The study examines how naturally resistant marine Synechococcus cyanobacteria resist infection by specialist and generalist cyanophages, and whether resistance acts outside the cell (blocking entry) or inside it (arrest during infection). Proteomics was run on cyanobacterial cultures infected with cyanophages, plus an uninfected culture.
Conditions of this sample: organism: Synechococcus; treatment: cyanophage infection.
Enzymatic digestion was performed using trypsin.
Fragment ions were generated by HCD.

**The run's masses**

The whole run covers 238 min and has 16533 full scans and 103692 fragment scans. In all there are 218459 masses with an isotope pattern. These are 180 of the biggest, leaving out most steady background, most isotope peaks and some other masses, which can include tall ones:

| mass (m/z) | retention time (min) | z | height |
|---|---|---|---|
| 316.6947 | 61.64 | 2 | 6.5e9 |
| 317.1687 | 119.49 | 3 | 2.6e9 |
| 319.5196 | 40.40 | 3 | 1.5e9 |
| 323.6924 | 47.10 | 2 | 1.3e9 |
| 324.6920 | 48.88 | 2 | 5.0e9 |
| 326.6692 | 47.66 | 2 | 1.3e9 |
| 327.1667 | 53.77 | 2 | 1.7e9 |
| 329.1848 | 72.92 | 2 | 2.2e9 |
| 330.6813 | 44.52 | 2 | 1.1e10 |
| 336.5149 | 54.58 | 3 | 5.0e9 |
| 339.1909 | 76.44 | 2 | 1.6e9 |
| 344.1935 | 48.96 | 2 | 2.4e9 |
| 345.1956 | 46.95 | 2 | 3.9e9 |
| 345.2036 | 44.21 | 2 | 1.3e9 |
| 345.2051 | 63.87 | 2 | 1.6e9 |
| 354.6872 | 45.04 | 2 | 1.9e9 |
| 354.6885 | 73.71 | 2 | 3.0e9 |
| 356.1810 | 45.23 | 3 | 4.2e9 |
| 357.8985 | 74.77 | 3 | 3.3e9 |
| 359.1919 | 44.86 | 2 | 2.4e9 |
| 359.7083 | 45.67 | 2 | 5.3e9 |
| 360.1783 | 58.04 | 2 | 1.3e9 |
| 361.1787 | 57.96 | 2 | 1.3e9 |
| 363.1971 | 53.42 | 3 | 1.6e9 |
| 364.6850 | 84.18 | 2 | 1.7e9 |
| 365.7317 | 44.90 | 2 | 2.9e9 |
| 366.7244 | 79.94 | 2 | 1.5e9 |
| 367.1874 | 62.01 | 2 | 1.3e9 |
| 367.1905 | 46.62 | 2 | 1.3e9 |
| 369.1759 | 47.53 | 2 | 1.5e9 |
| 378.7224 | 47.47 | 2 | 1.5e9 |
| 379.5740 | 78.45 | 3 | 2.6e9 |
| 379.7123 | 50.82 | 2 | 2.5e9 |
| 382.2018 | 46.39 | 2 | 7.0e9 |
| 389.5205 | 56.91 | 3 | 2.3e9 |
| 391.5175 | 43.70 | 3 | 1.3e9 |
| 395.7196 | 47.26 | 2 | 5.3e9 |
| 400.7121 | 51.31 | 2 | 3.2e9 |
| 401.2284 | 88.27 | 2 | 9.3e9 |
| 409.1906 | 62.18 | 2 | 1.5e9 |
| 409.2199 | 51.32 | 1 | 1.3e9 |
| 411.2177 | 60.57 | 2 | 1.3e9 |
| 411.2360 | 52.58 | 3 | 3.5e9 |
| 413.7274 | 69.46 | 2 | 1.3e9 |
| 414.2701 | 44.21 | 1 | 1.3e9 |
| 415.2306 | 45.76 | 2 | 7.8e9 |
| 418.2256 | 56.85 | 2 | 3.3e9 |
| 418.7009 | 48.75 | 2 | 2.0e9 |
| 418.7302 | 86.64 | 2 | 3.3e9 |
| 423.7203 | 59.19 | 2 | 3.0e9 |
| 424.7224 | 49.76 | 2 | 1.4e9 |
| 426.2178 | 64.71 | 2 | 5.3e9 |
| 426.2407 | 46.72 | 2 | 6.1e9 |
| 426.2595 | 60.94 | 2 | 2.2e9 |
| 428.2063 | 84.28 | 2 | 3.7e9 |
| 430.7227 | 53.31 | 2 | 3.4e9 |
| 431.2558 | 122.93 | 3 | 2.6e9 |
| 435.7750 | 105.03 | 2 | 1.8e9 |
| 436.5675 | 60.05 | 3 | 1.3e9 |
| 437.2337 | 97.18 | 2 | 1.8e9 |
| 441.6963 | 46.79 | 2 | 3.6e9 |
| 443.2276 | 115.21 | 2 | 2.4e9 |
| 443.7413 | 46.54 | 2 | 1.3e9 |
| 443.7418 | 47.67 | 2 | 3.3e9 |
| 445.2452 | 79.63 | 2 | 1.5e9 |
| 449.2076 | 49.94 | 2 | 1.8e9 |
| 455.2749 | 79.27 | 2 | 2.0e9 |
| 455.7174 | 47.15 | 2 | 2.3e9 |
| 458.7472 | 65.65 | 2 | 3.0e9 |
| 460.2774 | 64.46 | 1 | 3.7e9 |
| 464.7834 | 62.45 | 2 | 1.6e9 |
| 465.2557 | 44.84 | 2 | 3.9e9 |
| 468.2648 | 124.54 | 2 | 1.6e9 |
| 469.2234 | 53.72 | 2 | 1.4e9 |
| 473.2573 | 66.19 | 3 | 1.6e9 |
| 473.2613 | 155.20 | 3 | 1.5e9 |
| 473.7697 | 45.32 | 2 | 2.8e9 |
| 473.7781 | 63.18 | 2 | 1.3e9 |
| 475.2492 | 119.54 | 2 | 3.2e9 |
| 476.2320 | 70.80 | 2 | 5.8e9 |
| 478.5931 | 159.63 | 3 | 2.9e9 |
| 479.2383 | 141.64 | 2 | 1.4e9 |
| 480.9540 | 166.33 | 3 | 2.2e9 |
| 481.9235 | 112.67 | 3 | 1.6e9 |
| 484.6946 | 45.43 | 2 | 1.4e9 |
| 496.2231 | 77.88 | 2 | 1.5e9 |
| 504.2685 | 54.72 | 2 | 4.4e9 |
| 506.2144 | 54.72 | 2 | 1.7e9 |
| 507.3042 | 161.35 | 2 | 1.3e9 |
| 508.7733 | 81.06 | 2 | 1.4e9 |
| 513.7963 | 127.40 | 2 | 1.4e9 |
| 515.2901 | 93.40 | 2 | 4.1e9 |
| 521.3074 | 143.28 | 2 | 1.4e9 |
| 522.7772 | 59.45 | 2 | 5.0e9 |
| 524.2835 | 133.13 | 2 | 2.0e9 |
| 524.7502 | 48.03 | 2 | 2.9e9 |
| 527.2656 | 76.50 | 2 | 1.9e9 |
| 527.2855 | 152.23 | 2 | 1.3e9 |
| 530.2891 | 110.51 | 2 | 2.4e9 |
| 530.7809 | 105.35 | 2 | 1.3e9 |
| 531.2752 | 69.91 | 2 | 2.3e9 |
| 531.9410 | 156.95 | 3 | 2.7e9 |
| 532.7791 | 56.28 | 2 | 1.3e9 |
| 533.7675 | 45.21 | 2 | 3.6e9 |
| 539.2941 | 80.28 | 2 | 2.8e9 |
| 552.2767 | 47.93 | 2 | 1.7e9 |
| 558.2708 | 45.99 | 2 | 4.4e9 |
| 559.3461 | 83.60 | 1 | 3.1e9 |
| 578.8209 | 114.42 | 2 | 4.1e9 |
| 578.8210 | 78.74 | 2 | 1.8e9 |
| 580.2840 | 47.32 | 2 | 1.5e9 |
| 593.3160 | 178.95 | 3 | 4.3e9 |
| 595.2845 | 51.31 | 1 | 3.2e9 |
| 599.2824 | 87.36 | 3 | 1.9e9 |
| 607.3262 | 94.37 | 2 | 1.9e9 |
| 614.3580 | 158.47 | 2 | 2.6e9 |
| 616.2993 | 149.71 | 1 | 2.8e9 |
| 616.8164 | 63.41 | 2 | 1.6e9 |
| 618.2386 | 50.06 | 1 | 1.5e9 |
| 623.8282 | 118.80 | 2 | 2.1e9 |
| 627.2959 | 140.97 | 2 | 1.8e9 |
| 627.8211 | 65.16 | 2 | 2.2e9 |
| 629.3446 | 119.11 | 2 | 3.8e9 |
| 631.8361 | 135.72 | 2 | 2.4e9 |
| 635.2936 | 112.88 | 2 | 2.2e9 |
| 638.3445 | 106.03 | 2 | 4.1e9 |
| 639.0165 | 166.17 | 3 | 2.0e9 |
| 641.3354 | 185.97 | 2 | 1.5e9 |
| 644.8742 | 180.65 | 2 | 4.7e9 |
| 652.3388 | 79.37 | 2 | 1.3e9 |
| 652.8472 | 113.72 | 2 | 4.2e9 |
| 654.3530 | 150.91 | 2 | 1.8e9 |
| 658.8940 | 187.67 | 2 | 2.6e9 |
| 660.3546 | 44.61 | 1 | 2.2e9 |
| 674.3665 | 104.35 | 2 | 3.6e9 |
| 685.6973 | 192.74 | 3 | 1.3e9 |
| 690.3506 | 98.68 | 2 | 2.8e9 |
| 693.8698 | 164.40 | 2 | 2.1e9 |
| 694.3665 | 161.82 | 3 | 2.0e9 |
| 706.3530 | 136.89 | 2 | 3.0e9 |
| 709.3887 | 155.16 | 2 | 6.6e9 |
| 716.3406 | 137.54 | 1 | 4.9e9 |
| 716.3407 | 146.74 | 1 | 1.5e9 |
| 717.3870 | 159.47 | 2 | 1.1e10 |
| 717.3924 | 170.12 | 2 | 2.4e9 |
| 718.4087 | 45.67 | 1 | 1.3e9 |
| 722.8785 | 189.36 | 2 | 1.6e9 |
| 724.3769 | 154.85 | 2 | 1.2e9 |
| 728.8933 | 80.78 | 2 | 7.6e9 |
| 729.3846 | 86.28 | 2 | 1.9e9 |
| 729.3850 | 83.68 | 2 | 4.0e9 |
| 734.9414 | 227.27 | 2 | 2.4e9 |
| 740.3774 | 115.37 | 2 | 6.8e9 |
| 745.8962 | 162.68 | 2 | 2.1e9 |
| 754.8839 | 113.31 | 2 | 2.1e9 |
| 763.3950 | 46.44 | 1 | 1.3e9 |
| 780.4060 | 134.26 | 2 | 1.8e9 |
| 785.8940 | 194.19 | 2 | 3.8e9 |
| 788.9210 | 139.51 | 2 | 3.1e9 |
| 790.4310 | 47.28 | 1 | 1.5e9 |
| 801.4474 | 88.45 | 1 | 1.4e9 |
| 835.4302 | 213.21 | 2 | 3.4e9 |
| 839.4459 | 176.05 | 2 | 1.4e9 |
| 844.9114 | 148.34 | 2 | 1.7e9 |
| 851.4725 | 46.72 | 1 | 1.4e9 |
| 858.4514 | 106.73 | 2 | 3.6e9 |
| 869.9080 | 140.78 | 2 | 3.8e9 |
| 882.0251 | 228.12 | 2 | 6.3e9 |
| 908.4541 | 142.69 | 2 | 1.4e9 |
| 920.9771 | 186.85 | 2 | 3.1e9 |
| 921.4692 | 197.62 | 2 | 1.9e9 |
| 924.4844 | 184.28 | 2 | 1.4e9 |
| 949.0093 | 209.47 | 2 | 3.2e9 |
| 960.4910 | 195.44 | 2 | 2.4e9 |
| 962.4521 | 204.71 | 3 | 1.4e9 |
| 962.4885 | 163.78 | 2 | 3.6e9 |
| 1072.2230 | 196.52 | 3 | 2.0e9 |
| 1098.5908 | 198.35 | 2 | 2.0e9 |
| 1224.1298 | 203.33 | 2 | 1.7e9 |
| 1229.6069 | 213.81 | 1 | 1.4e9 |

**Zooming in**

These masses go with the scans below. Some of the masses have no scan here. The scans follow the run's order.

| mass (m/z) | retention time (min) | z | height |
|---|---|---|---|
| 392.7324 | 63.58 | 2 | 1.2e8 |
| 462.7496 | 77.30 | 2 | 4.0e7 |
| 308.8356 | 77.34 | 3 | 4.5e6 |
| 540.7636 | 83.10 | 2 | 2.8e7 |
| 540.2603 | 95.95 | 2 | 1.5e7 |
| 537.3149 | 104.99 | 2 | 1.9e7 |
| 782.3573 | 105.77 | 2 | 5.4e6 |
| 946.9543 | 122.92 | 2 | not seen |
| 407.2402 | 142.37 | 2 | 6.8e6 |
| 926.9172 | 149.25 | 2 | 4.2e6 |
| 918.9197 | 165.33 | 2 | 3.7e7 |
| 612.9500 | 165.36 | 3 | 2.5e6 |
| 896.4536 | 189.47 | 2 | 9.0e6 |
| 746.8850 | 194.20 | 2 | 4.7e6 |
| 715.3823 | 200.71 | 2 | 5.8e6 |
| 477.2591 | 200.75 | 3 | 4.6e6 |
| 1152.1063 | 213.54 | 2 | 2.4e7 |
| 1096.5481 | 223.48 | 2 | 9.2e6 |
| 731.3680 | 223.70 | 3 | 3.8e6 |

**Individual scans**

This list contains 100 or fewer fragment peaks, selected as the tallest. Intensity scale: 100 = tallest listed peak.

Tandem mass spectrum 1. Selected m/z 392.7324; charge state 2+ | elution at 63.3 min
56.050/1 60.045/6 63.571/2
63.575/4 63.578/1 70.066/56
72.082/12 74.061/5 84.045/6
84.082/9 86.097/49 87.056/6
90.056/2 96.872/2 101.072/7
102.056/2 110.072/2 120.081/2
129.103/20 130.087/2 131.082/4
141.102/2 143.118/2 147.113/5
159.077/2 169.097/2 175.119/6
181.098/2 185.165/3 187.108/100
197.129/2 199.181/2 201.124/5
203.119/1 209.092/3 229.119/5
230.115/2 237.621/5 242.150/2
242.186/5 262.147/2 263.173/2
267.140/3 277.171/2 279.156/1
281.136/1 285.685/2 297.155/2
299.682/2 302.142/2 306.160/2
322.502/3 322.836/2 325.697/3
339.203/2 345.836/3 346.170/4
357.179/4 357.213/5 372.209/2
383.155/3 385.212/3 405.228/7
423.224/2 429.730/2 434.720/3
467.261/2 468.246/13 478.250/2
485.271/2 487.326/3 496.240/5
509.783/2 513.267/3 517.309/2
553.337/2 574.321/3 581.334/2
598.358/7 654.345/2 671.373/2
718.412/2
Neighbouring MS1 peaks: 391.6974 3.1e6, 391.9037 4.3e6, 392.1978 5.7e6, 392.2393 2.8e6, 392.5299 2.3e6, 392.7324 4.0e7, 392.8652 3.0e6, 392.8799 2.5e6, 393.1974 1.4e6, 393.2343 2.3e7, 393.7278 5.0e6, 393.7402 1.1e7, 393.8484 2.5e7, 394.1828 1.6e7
Peak annotations: {"90.056": "y1", "187.108": "y2", "671.373": "y6", "242.186": "b2", "357.213": "b3", "598.358": "b5", "299.682": "b5^2", "169.097": "y2-H2O", "297.155": "y3-H2O", "654.345": "y6-NH3", "339.203": "b3-H2O", "581.334": "b5-NH3", "201.124": "DL-CO internal", "229.119": "DL internal", "242.150": "LQ internal", "357.179": "DLQ internal", "485.271": "KDLQ internal", "70.066": "imm(P)", "84.045": "imm(Q-NH3)", "84.082": "imm(K-NH3)", "86.097": "imm(L/I)", "101.072": "imm(Q)"}
Likeliest peptide: LKDLQPA
How sure: likely, 80%
Close rivals: LKDQLPA (unlikely, 10%)
These differ by one swap of neighbours.

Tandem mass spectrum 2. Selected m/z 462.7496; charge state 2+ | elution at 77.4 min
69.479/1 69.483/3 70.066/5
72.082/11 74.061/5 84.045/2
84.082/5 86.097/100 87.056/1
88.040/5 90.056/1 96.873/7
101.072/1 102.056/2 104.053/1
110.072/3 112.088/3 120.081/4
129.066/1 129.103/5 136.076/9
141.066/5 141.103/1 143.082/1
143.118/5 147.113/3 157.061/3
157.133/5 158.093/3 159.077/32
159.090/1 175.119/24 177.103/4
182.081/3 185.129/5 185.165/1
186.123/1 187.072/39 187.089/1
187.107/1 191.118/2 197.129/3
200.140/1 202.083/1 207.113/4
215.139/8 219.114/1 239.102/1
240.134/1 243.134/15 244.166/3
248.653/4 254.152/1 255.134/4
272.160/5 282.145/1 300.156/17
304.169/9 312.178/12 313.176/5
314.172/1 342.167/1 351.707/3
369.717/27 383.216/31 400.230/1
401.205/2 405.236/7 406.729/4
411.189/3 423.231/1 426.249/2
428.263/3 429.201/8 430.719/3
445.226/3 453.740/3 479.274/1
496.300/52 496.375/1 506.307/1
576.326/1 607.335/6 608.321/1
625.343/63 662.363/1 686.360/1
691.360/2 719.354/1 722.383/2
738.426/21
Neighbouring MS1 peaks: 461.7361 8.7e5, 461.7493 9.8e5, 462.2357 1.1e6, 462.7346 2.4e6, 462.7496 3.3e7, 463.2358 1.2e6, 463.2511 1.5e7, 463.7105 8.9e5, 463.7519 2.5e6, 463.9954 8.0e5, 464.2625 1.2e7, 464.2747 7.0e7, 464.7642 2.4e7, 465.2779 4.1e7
Peak annotations: {"175.119": "y1", "312.178": "y2", "383.216": "y3", "496.300": "y4", "248.653": "y4^2", "625.343": "y5", "313.176": "y5^2", "738.426": "y6", "369.717": "y6^2", "405.236": "y7^2", "187.072": "b2", "300.156": "b3", "429.201": "b4", "158.093": "y1-NH3", "479.274": "y4-NH3", "607.335": "y5-H2O", "608.321": "y5-NH3", "304.169": "y5-H2O^2", "282.145": "b3-H2O", "411.189": "b4-H2O", "88.040": "a1", "159.077": "a2", "272.160": "a3", "401.205": "a4", "453.740": "prec-H2O^2", "157.133": "AL-CO internal", "185.129": "AL internal", "215.139": "LE-CO internal", "243.134": "LE internal", "314.172": "ALE internal", "84.045": "imm(E-H2O)", "86.097": "imm(L/I)", "102.056": "imm(E)", "110.072": "imm(H)", "112.088": "imm(R-NH3)"}
Likeliest peptide: DALELAHR
How sure: confident, 99%

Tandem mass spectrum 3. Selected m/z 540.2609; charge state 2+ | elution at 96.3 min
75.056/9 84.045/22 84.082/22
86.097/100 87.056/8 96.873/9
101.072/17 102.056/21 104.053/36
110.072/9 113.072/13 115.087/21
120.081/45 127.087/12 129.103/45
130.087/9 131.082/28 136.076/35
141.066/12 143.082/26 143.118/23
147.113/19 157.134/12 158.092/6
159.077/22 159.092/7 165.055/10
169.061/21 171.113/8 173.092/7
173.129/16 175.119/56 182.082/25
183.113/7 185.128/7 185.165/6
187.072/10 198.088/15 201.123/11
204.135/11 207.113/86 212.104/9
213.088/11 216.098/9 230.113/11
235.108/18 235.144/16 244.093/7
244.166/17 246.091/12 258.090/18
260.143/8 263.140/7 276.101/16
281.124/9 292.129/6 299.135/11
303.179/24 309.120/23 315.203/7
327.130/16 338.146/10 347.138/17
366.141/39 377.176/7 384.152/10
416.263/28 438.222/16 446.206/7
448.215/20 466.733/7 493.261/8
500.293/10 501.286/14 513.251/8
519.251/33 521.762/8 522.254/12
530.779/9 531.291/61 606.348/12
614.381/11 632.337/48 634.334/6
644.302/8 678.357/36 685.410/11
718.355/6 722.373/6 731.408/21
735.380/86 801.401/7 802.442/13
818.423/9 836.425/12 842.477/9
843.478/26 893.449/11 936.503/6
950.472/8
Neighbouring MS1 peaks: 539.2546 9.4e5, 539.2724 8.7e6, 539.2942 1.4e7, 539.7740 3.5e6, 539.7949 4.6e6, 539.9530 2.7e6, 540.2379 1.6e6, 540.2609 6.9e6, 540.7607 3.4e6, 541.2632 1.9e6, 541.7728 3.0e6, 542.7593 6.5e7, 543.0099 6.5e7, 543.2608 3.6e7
Peak annotations: {"175.119": "y1", "303.179": "y2", "416.263": "y3", "531.291": "y4", "678.357": "y5", "735.380": "y6", "836.425": "y7", "893.449": "y8", "950.472": "y9", "187.072": "b2", "244.093": "b3", "158.092": "y1-NH3", "718.355": "y6-NH3", "818.423": "y7-H2O", "438.222": "y8-H2O^2", "466.733": "y9-H2O^2", "169.061": "b2-H2O", "327.130": "b4-H2O", "384.152": "b5-H2O", "102.056": "a1", "159.077": "a2", "216.098": "a3", "84.045": "imm(E-H2O)", "86.097": "imm(L/I)", "101.072": "imm(Q)", "120.081": "imm(F)"}
Likeliest peptide: EGGTGFDLQR
How sure: confident, 99%

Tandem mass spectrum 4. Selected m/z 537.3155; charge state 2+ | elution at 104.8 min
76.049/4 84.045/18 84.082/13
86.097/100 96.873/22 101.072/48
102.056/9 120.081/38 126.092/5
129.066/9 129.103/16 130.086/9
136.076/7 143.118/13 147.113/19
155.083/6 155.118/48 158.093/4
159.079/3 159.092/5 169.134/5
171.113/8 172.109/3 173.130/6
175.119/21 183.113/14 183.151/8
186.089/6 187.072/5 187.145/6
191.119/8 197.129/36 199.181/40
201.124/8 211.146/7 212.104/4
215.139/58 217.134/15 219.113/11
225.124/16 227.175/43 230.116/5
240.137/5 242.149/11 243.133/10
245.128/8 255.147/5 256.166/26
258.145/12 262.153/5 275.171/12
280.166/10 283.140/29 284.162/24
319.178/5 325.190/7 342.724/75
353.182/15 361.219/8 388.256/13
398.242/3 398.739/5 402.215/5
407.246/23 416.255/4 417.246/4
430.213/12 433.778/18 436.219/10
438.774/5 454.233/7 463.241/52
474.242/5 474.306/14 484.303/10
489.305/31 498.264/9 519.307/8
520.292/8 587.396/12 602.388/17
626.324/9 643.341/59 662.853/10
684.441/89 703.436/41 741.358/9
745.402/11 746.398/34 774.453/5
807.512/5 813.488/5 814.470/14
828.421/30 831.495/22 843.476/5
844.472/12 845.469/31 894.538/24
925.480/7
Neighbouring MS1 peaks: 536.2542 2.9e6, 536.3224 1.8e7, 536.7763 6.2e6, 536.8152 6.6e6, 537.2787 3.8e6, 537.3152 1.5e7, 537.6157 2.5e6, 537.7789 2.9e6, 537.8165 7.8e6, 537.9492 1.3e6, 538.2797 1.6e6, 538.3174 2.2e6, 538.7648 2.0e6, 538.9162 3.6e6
Peak annotations: {"147.113": "y1", "275.171": "y2", "388.256": "y3", "489.305": "y4", "602.388": "y5", "703.436": "y6", "831.495": "y7", "416.255": "y7^2", "243.133": "b2", "129.103": "y1-H2O", "130.086": "y1-NH3", "258.145": "y2-NH3", "813.488": "y7-H2O", "814.470": "y7-NH3", "407.246": "y7-H2O^2", "225.124": "b2-H2O", "353.182": "b3-H2O", "454.233": "b4-H2O", "102.056": "a1", "215.139": "a2", "84.045": "imm(E-H2O)", "84.082": "imm(K-NH3)", "86.097": "imm(L/I)", "101.072": "imm(Q)"}
Likeliest peptide: EIQTLTLQK
How sure: confident, 99%

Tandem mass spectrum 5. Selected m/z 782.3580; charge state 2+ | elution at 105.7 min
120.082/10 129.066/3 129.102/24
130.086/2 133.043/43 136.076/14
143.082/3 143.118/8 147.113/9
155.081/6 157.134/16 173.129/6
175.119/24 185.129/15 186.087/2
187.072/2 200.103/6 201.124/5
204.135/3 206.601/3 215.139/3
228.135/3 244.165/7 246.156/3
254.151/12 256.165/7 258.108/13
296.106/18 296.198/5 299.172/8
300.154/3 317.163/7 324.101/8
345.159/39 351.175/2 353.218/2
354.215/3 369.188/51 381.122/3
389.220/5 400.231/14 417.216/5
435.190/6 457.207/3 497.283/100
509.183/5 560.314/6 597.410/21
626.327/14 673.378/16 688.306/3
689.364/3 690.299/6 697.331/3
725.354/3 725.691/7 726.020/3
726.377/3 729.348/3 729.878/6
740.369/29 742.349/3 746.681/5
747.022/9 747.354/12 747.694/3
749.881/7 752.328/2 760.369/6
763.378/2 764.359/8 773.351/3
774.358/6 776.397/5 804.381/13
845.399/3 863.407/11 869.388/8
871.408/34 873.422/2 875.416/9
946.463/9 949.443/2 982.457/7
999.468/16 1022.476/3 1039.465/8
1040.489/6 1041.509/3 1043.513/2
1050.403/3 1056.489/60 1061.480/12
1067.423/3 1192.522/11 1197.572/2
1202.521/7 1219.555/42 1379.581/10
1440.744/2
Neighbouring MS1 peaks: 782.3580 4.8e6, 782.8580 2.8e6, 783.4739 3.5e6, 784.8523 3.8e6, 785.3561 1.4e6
Peak annotations: {"175.119": "y1", "246.156": "y2", "400.231": "y4", "497.283": "y5", "626.327": "y6", "740.369": "y7", "871.408": "y8", "999.468": "y9", "1056.489": "y10", "1219.555": "y11", "1379.581": "y12", "690.299": "y12^2", "185.129": "b2", "345.159": "b3", "1067.423": "b9", "1039.465": "y10-NH3", "1202.521": "y11-NH3", "1050.403": "b9-NH3", "157.134": "a2", "317.163": "a3", "773.351": "prec-H2O^2", "129.066": "GA internal", "155.081": "PG internal", "186.087": "GQ internal", "296.106": "C(+57.02)Y-CO internal", "324.101": "C(+57.02)Y internal", "381.122": "C(+57.02)YG internal", "509.183": "C(+57.02)YGQ internal", "133.043": "imm(C(cam))", "136.076": "imm(Y)"}
Likeliest peptide: ALC(+57.02)YGQMNEPPGAR
How sure: confident, 99%

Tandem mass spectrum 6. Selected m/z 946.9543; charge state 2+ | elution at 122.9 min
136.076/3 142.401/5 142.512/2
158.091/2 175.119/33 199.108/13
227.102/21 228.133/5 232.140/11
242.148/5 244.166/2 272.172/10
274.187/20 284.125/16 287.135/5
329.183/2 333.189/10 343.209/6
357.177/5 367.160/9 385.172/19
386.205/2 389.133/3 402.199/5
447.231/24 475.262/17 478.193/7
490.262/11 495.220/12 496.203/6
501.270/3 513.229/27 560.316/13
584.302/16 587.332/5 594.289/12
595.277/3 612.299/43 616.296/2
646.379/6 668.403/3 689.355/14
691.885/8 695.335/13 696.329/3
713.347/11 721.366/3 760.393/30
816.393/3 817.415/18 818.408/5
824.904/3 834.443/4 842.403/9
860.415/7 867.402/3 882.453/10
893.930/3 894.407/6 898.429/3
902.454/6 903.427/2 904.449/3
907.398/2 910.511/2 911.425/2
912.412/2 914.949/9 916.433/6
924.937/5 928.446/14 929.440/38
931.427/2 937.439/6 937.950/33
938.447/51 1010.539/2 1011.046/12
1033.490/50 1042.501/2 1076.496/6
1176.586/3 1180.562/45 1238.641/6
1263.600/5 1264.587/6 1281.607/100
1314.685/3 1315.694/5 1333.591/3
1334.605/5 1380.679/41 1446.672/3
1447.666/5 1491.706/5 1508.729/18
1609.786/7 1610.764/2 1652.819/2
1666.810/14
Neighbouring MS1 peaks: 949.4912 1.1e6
Peak annotations: {"175.119": "y1", "232.140": "y2", "333.189": "y3", "447.231": "y4", "560.316": "y5", "689.355": "y6", "817.415": "y7", "1033.490": "y9", "1180.562": "y10", "1281.607": "y11", "1380.679": "y12", "1508.729": "y13", "1609.786": "y14", "1666.810": "y15", "898.429": "y16^2", "227.102": "b2", "284.125": "b3", "385.172": "b4", "513.229": "b5", "612.299": "b6", "713.347": "b7", "860.415": "b8", "1076.496": "b10", "1333.591": "b12", "1446.672": "b13", "158.091": "y1-NH3", "928.446": "y8-H2O", "1263.600": "y11-H2O", "1264.587": "y11-NH3", "1491.706": "y13-NH3", "824.904": "y15-H2O^2", "367.160": "b4-H2O", "495.220": "b5-H2O", "496.203": "b5-NH3", "594.289": "b6-H2O", "595.277": "b6-NH3", "695.335": "b7-H2O", "842.403": "b8-H2O", "929.440": "b9-H2O", "199.108": "a2", "357.177": "a4", "584.302": "a6", "937.950": "prec-H2O^2", "938.447": "prec-NH3^2", "228.133": "QV internal", "287.135": "GTQ internal", "329.183": "TQV internal", "386.205": "GTQV internal", "1334.605": "b12 iso1"}
Likeliest peptide: PEGTQVTFSEQEINTGR
How sure: confident, 99%

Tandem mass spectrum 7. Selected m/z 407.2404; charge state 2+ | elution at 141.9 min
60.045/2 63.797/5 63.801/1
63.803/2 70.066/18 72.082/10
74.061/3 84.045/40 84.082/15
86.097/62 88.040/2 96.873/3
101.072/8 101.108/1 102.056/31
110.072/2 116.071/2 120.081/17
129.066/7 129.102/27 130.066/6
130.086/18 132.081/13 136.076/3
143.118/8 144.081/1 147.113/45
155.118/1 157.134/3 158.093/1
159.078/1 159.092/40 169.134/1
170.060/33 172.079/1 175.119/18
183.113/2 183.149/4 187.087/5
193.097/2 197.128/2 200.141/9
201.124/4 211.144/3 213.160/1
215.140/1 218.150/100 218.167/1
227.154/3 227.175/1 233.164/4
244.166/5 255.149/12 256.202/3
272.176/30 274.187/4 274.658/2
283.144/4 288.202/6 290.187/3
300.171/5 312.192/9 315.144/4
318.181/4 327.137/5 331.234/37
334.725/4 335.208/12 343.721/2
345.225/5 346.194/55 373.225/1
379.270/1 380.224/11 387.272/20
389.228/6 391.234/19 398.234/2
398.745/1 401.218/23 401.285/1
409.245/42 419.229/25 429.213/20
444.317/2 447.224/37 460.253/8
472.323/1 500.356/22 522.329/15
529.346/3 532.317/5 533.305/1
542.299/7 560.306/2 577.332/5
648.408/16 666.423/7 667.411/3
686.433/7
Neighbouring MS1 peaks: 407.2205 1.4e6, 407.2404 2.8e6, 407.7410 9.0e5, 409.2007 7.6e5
Peak annotations: nothing assigned
Likeliest peptide: unidentified

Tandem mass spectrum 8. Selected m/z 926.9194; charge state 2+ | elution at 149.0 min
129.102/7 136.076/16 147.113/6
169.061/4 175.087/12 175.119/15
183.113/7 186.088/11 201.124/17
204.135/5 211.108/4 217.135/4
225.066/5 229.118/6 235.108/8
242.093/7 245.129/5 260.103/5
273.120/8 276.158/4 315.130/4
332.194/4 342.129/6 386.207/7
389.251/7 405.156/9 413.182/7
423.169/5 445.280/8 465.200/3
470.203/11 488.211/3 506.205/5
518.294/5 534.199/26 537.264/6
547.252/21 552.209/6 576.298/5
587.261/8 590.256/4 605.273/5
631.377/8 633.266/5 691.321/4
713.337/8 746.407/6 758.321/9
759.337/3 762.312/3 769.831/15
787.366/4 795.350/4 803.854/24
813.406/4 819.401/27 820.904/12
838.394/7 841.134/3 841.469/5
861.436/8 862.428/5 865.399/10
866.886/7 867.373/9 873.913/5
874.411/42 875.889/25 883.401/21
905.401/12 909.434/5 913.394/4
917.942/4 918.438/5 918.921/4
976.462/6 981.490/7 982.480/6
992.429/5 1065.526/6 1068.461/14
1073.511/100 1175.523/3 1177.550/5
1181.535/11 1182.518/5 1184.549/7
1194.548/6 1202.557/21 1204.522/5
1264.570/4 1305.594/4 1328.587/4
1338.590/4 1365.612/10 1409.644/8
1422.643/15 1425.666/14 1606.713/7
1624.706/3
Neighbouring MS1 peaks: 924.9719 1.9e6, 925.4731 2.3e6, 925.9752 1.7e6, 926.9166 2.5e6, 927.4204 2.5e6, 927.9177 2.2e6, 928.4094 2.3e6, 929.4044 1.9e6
Peak annotations: {"175.119": "y1", "389.251": "y3", "518.294": "y4", "631.377": "y5", "746.407": "y6", "861.436": "y7", "976.462": "y8", "1073.511": "y9", "537.264": "y9^2", "1202.557": "y10", "1365.612": "y11", "1422.643": "y12", "1624.706": "y13", "229.118": "b2", "488.211": "b4", "1184.549": "y10-H2O", "1606.713": "y13-H2O", "803.854": "y13-H2O^2", "211.108": "b2-H2O", "413.182": "b3-H2O", "470.203": "b4-H2O", "633.266": "b5-H2O", "762.312": "b6-H2O", "201.124": "a2", "342.129": "EPD internal", "423.169": "W(+15.99)GY internal", "552.209": "W(+15.99)GYE internal", "136.076": "imm(Y)"}
Likeliest peptide: EVW(+15.99)GYEPDDDIETIR
How sure: probable, 90%

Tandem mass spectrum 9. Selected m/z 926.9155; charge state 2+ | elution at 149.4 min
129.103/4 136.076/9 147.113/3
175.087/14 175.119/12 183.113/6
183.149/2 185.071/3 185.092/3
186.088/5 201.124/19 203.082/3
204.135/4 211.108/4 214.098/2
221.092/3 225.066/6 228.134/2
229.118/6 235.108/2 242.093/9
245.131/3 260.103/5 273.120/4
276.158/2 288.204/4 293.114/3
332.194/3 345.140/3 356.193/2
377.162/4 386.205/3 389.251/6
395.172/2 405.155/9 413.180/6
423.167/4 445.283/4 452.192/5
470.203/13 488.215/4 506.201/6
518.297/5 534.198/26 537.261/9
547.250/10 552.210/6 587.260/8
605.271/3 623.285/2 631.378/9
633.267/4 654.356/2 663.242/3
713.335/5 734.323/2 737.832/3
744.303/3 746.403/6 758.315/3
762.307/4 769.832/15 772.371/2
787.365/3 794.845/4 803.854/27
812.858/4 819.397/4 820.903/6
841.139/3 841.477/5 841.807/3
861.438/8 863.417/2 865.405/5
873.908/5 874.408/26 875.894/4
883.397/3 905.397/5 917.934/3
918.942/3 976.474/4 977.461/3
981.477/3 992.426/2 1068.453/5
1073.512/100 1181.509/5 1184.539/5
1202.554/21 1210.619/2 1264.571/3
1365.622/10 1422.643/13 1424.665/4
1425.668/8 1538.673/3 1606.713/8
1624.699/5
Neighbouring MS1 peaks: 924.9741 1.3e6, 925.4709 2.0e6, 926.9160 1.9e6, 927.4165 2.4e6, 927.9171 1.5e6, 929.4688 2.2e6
The same precursor as scan 8 and at about the same time. The peaks in common include scan 8's y6, y7, y9, y9^2, y10, y11, y12 and y13.
Peak annotations: {"175.119": "y1", "288.204": "y2", "389.251": "y3", "518.297": "y4", "631.378": "y5", "746.403": "y6", "861.438": "y7", "1073.512": "y9", "537.261": "y9^2", "1202.554": "y10", "1365.622": "y11", "1422.643": "y12", "1624.699": "y13", "812.858": "y13^2", "229.118": "b2", "488.215": "b4", "1184.539": "y10-H2O", "1606.713": "y13-H2O", "803.854": "y13-H2O^2", "211.108": "b2-H2O", "413.180": "b3-H2O", "470.203": "b4-H2O", "633.267": "b5-H2O", "762.307": "b6-H2O", "201.124": "a2", "221.092": "GY internal", "260.103": "W(+15.99)G internal", "293.114": "YE internal", "423.167": "W(+15.99)GY internal", "552.210": "W(+15.99)GYE internal", "136.076": "imm(Y)"}
Likeliest peptide: EVW(+15.99)GYEPDDDIETIR
How sure: probable, 90%

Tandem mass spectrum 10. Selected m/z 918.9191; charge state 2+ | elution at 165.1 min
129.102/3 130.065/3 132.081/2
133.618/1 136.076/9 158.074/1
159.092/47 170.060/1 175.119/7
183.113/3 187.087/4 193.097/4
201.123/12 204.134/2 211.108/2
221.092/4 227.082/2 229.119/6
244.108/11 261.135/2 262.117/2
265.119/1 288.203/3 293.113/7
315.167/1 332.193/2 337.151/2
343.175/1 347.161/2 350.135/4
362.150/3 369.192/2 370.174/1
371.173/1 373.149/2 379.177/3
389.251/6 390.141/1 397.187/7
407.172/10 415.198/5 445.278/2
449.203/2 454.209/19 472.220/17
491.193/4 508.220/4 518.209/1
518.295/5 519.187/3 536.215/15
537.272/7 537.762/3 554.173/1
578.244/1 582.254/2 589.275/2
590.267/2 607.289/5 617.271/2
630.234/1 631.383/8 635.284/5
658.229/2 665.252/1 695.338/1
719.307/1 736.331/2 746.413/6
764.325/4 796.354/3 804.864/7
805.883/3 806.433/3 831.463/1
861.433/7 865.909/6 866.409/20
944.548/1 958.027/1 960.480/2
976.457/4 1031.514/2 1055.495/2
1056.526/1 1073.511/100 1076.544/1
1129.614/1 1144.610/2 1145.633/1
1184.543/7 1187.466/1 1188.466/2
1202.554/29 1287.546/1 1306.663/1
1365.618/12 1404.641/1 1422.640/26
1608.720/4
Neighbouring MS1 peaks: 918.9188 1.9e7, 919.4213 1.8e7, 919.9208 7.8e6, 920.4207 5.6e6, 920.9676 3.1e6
Against scan 9, the neutral mass is about 15.99 Da lighter. Recurring here: scan 9's y3, y4, y5, y7, y9, y10, y11 and y12. Moved by the same mass, divided by the ion's charge: that scan's b4 to 472.220, y13 to 1608.720, y13^2 to 804.864.
Peak annotations: {"175.119": "y1", "288.203": "y2", "389.251": "y3", "518.295": "y4", "631.383": "y5", "861.433": "y7", "976.457": "y8", "1073.511": "y9", "1202.554": "y10", "1365.618": "y11", "1422.640": "y12", "1608.720": "y13", "804.864": "y13^2", "229.119": "b2", "415.198": "b3", "472.220": "b4", "635.284": "b5", "764.325": "b6", "1055.495": "y9-H2O", "1184.543": "y10-H2O", "1404.641": "y12-H2O", "796.354": "y13-NH3^2", "211.108": "b2-H2O", "397.187": "b3-H2O", "454.209": "b4-H2O", "617.271": "b5-H2O", "201.123": "a2", "607.289": "a5", "736.331": "a6", "193.097": "GY-CO internal", "221.092": "GY internal", "244.108": "WG internal", "265.119": "YE-CO internal", "293.113": "YE internal", "343.175": "VWG internal", "350.135": "GYE internal", "407.172": "WGY internal", "536.215": "WGYE internal", "136.076": "imm(Y)", "159.092": "imm(W)"}
Likeliest peptide: EVWGYEPDDDIETIR
How sure: confident, 99%

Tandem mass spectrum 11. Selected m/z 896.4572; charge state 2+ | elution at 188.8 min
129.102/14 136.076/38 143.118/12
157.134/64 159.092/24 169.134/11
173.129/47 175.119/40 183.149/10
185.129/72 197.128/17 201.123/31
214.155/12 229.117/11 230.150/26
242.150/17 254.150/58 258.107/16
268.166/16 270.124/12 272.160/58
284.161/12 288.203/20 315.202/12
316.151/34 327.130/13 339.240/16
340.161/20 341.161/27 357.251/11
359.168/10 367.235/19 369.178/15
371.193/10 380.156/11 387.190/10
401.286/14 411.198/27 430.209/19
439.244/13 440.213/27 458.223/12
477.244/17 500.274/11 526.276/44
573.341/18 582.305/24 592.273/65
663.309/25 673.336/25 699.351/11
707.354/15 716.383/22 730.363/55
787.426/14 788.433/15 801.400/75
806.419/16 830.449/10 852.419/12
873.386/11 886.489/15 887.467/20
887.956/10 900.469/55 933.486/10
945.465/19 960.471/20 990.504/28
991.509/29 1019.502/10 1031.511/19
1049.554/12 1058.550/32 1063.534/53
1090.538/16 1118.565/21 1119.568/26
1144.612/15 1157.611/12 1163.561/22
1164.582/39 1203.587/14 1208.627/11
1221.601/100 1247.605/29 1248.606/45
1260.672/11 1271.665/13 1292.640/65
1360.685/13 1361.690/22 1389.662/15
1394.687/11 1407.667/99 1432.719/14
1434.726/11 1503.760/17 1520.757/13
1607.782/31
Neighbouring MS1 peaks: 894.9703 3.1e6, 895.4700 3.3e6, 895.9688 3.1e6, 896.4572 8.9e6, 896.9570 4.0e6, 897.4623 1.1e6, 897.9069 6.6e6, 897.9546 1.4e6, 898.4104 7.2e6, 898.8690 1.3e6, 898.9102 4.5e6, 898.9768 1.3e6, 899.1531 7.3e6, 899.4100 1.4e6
Peak annotations: {"175.119": "y1", "288.203": "y2", "401.286": "y3", "573.341": "y5", "933.486": "y8", "990.504": "y9", "1118.565": "y10", "1247.605": "y11", "1360.685": "y12", "359.168": "b3", "430.209": "b4", "707.354": "y13-H2O^2", "270.124": "b2-H2O", "341.161": "b3-H2O", "159.092": "imm(W)", "991.509": "y9 iso1", "1119.568": "y10 iso1", "1248.606": "y11 iso1", "1361.690": "y12 iso1"}
Likeliest peptide: WTAAIEQGC(+57.02)SIGDLLR via the M+2 peak
How sure: probable, 90%

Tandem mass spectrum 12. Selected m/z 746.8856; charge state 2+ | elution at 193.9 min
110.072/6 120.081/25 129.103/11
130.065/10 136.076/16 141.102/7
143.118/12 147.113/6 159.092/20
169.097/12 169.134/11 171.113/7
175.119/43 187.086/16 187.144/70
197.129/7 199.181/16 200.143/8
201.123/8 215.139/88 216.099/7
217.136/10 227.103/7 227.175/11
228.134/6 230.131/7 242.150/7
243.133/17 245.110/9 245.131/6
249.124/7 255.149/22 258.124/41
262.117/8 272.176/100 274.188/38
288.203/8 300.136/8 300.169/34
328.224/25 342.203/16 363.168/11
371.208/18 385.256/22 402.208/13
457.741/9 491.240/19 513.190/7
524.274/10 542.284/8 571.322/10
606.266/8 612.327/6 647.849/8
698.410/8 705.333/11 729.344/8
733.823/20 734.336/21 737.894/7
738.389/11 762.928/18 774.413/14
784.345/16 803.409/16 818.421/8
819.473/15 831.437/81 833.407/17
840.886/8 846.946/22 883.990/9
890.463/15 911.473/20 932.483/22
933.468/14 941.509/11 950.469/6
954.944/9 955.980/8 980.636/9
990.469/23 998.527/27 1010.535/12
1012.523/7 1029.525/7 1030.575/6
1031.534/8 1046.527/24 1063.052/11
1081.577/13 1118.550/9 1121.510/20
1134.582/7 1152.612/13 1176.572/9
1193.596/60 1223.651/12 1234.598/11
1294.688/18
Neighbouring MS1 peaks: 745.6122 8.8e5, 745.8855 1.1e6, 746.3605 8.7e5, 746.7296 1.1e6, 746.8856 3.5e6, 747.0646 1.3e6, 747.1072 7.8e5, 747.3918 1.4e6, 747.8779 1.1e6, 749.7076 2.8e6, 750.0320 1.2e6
Peak annotations: {"175.119": "y1", "571.322": "y5", "831.437": "y7", "932.483": "y8", "1046.527": "y9", "1193.596": "y10", "300.169": "b2", "457.741": "y8-H2O^2", "1176.572": "y10-NH3", "272.176": "a2", "363.168": "FNT internal", "120.081": "imm(F)", "136.076": "imm(Y)", "159.092": "imm(W)"}
Likeliest peptide: WIFNTPYGPLER
How sure: confident, 99%

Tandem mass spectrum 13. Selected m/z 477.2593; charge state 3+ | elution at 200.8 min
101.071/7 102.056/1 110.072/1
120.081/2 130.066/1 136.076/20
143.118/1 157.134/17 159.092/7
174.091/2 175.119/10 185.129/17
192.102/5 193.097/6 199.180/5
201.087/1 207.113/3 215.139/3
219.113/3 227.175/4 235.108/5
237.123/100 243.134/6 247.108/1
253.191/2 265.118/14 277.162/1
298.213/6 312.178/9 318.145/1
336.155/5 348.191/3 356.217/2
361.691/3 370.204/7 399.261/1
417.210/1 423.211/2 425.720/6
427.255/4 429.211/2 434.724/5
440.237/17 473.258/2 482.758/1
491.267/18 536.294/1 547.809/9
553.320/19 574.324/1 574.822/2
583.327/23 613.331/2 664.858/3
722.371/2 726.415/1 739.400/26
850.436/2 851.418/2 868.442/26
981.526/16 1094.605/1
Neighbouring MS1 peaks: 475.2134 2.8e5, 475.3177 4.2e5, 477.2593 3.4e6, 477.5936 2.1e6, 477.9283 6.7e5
Peak annotations: {"175.119": "y1", "312.178": "y2", "440.237": "y3", "553.320": "y4", "277.162": "y4^2", "739.400": "y5", "370.204": "y5^2", "868.442": "y6", "434.724": "y6^2", "981.526": "y7", "491.267": "y7^2", "1094.605": "y8", "547.809": "y8^2", "583.327": "y9^2", "664.858": "y10^2", "265.118": "b2", "336.155": "b3", "423.211": "y3-NH3", "536.294": "y4-NH3", "722.371": "y5-NH3", "361.691": "y5-NH3^2", "850.436": "y6-H2O", "851.418": "y6-NH3", "425.720": "y6-H2O^2", "482.758": "y7-NH3^2", "574.324": "y9-H2O^2", "247.108": "b2-H2O", "318.145": "b3-H2O", "237.123": "a2", "157.134": "AL-CO internal", "185.129": "AL internal", "199.180": "LL-CO internal", "207.113": "YA-CO internal", "215.139": "LE-CO internal", "227.175": "LL internal", "235.108": "YA internal", "243.134": "LE internal", "298.213": "ALL internal", "348.191": "YAL internal", "356.217": "LLE internal", "427.255": "ALLE internal", "429.211": "LEW internal", "101.071": "imm(Q)", "102.056": "imm(E)", "110.072": "imm(H)", "136.076": "imm(Y)", "159.092": "imm(W)", "574.822": "y9-H2O^2 iso1"}
Likeliest peptide: TYALLEWLQHR
How sure: confident, 99%

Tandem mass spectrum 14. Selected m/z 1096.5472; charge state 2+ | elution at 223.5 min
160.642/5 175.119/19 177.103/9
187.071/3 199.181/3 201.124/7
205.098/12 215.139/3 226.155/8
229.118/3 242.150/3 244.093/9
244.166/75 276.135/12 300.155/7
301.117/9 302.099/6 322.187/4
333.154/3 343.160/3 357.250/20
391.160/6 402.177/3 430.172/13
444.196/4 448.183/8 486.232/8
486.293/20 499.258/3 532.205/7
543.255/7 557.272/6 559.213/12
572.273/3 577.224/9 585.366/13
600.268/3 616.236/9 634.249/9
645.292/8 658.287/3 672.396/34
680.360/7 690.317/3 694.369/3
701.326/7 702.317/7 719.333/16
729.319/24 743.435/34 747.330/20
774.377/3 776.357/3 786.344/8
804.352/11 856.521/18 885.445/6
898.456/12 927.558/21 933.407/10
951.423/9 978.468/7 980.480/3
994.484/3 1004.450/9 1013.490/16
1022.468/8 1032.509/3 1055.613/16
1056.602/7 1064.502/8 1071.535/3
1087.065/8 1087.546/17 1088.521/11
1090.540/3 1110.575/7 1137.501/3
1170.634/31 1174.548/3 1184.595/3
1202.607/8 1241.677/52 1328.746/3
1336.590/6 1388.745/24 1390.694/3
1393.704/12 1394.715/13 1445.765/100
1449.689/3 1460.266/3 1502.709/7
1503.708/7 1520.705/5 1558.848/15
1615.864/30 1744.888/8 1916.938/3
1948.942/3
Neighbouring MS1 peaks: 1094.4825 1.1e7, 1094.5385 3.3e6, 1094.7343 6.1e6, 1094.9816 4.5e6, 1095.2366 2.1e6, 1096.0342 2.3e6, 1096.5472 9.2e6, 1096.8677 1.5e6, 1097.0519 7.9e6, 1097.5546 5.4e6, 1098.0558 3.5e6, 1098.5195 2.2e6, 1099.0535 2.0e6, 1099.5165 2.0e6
Peak annotations: {"244.166": "y2", "357.250": "y3", "486.293": "y4", "585.366": "y5", "672.396": "y6", "743.435": "y7", "856.521": "y8", "927.558": "y9", "1055.613": "y10", "1170.634": "y11", "1241.677": "y12", "1388.745": "y13", "1445.765": "y14", "1558.848": "y15", "1615.864": "y16", "1744.888": "y17", "1916.938": "y19", "205.098": "b2", "276.135": "b3", "333.154": "b4", "448.183": "b5", "577.224": "b6", "634.249": "b7", "747.330": "b8", "804.352": "b9", "951.423": "b10", "1022.468": "b11", "1137.501": "b12", "1336.590": "b14", "1449.689": "b15", "1520.705": "b16", "1948.942": "b20", "226.155": "y2-H2O", "430.172": "b5-H2O", "559.213": "b6-H2O", "616.236": "b7-H2O", "729.319": "b8-H2O", "786.344": "b9-H2O", "933.407": "b10-H2O", "1004.450": "b11-H2O", "1502.709": "b16-H2O", "177.103": "a2", "719.333": "a8", "776.357": "a9", "1087.546": "prec-H2O^2", "187.071": "EG internal", "201.124": "VE-CO internal", "229.118": "VE internal", "244.093": "DQ internal", "300.155": "EGL internal", "302.099": "GDE internal", "391.160": "FAGD internal", "1503.708": "b16-H2O iso1"}
Likeliest peptide: GFAGDEGLGFADQALASVELPK
How sure: confident, 99%

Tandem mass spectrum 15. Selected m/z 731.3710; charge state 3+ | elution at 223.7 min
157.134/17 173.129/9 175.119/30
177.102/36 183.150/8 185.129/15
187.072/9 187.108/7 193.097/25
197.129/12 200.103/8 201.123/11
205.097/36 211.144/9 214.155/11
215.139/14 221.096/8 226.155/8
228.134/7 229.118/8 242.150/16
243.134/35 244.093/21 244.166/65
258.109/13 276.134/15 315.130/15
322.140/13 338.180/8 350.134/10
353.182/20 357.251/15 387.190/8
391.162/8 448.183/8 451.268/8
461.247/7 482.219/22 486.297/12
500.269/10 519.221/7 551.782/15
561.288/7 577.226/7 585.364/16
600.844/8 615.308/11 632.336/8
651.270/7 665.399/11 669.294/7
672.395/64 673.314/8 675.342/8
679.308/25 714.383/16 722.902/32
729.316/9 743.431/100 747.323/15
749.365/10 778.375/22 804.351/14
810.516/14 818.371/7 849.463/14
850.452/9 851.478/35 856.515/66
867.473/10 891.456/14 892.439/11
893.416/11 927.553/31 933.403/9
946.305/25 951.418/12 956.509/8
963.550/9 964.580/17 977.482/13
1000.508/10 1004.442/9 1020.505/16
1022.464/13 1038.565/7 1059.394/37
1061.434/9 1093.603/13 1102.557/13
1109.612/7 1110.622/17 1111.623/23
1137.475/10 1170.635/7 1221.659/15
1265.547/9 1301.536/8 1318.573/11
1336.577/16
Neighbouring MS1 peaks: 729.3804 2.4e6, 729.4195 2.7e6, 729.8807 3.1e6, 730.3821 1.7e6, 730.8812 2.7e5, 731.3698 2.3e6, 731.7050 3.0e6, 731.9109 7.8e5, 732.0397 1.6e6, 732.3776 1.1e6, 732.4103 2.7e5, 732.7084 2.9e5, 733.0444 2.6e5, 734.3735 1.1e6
The same neutral mass as scan 14, in a different charge state and at about the same time. The peaks in common include that scan's y3, y4, y5, y6, y7, y8, y9 and y11.
Peak annotations: {"244.166": "y2", "357.251": "y3", "486.297": "y4", "585.364": "y5", "672.395": "y6", "743.431": "y7", "856.515": "y8", "927.553": "y9", "1170.635": "y11", "205.097": "b2", "276.134": "b3", "448.183": "b5", "577.226": "b6", "747.323": "b8", "804.351": "b9", "951.418": "b10", "1022.464": "b11", "1137.475": "b12", "1265.547": "b13", "1336.577": "b14", "226.155": "y2-H2O", "714.383": "y14-H2O^2", "729.316": "b8-H2O", "933.403": "b10-H2O", "1004.442": "b11-H2O", "1318.573": "b14-H2O", "177.102": "a2", "228.134": "GLG internal", "244.093": "AGD internal", "315.130": "ADQ internal", "387.190": "ASVE internal", "391.162": "FAGD internal"}
Likeliest peptide: GFAGDEGLGFADQALASVELPK
How sure: confident, 99%
Probable second peptide in the scan: QLQEIWTLLYR, 2+, precursor 731.91. Ions: y1 175.119, b2 242.150, y2 338.180, y3 451.268, y5 665.399, y6 851.478, y8 1093.603, y9 1221.659

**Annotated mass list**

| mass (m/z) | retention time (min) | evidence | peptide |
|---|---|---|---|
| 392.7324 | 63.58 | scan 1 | LKDLQPA (uncertain) |
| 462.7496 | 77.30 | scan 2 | DALELAHR |
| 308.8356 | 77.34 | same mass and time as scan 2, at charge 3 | DALELAHR |
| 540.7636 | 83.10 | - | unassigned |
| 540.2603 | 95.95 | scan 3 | EGGTGFDLQR |
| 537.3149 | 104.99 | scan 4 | EIQTLTLQK |
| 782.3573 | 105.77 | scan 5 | ALC(+57.02)YGQMNEPPGAR |
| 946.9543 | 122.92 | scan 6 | PEGTQVTFSEQEINTGR |
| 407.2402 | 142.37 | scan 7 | unassigned |
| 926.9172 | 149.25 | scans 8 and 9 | EVW(+15.99)GYEPDDDIETIR |
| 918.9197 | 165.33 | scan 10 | EVWGYEPDDDIETIR |
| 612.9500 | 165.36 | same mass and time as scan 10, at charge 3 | EVWGYEPDDDIETIR |
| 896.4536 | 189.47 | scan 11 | WTAAIEQGC(+57.02)SIGDLLR via the M+2 peak |
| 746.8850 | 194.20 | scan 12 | WIFNTPYGPLER |
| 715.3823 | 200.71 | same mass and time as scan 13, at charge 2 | TYALLEWLQHR |
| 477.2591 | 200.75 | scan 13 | TYALLEWLQHR |
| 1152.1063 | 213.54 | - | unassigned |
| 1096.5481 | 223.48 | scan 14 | GFAGDEGLGFADQALASVELPK |
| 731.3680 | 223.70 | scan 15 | GFAGDEGLGFADQALASVELPK |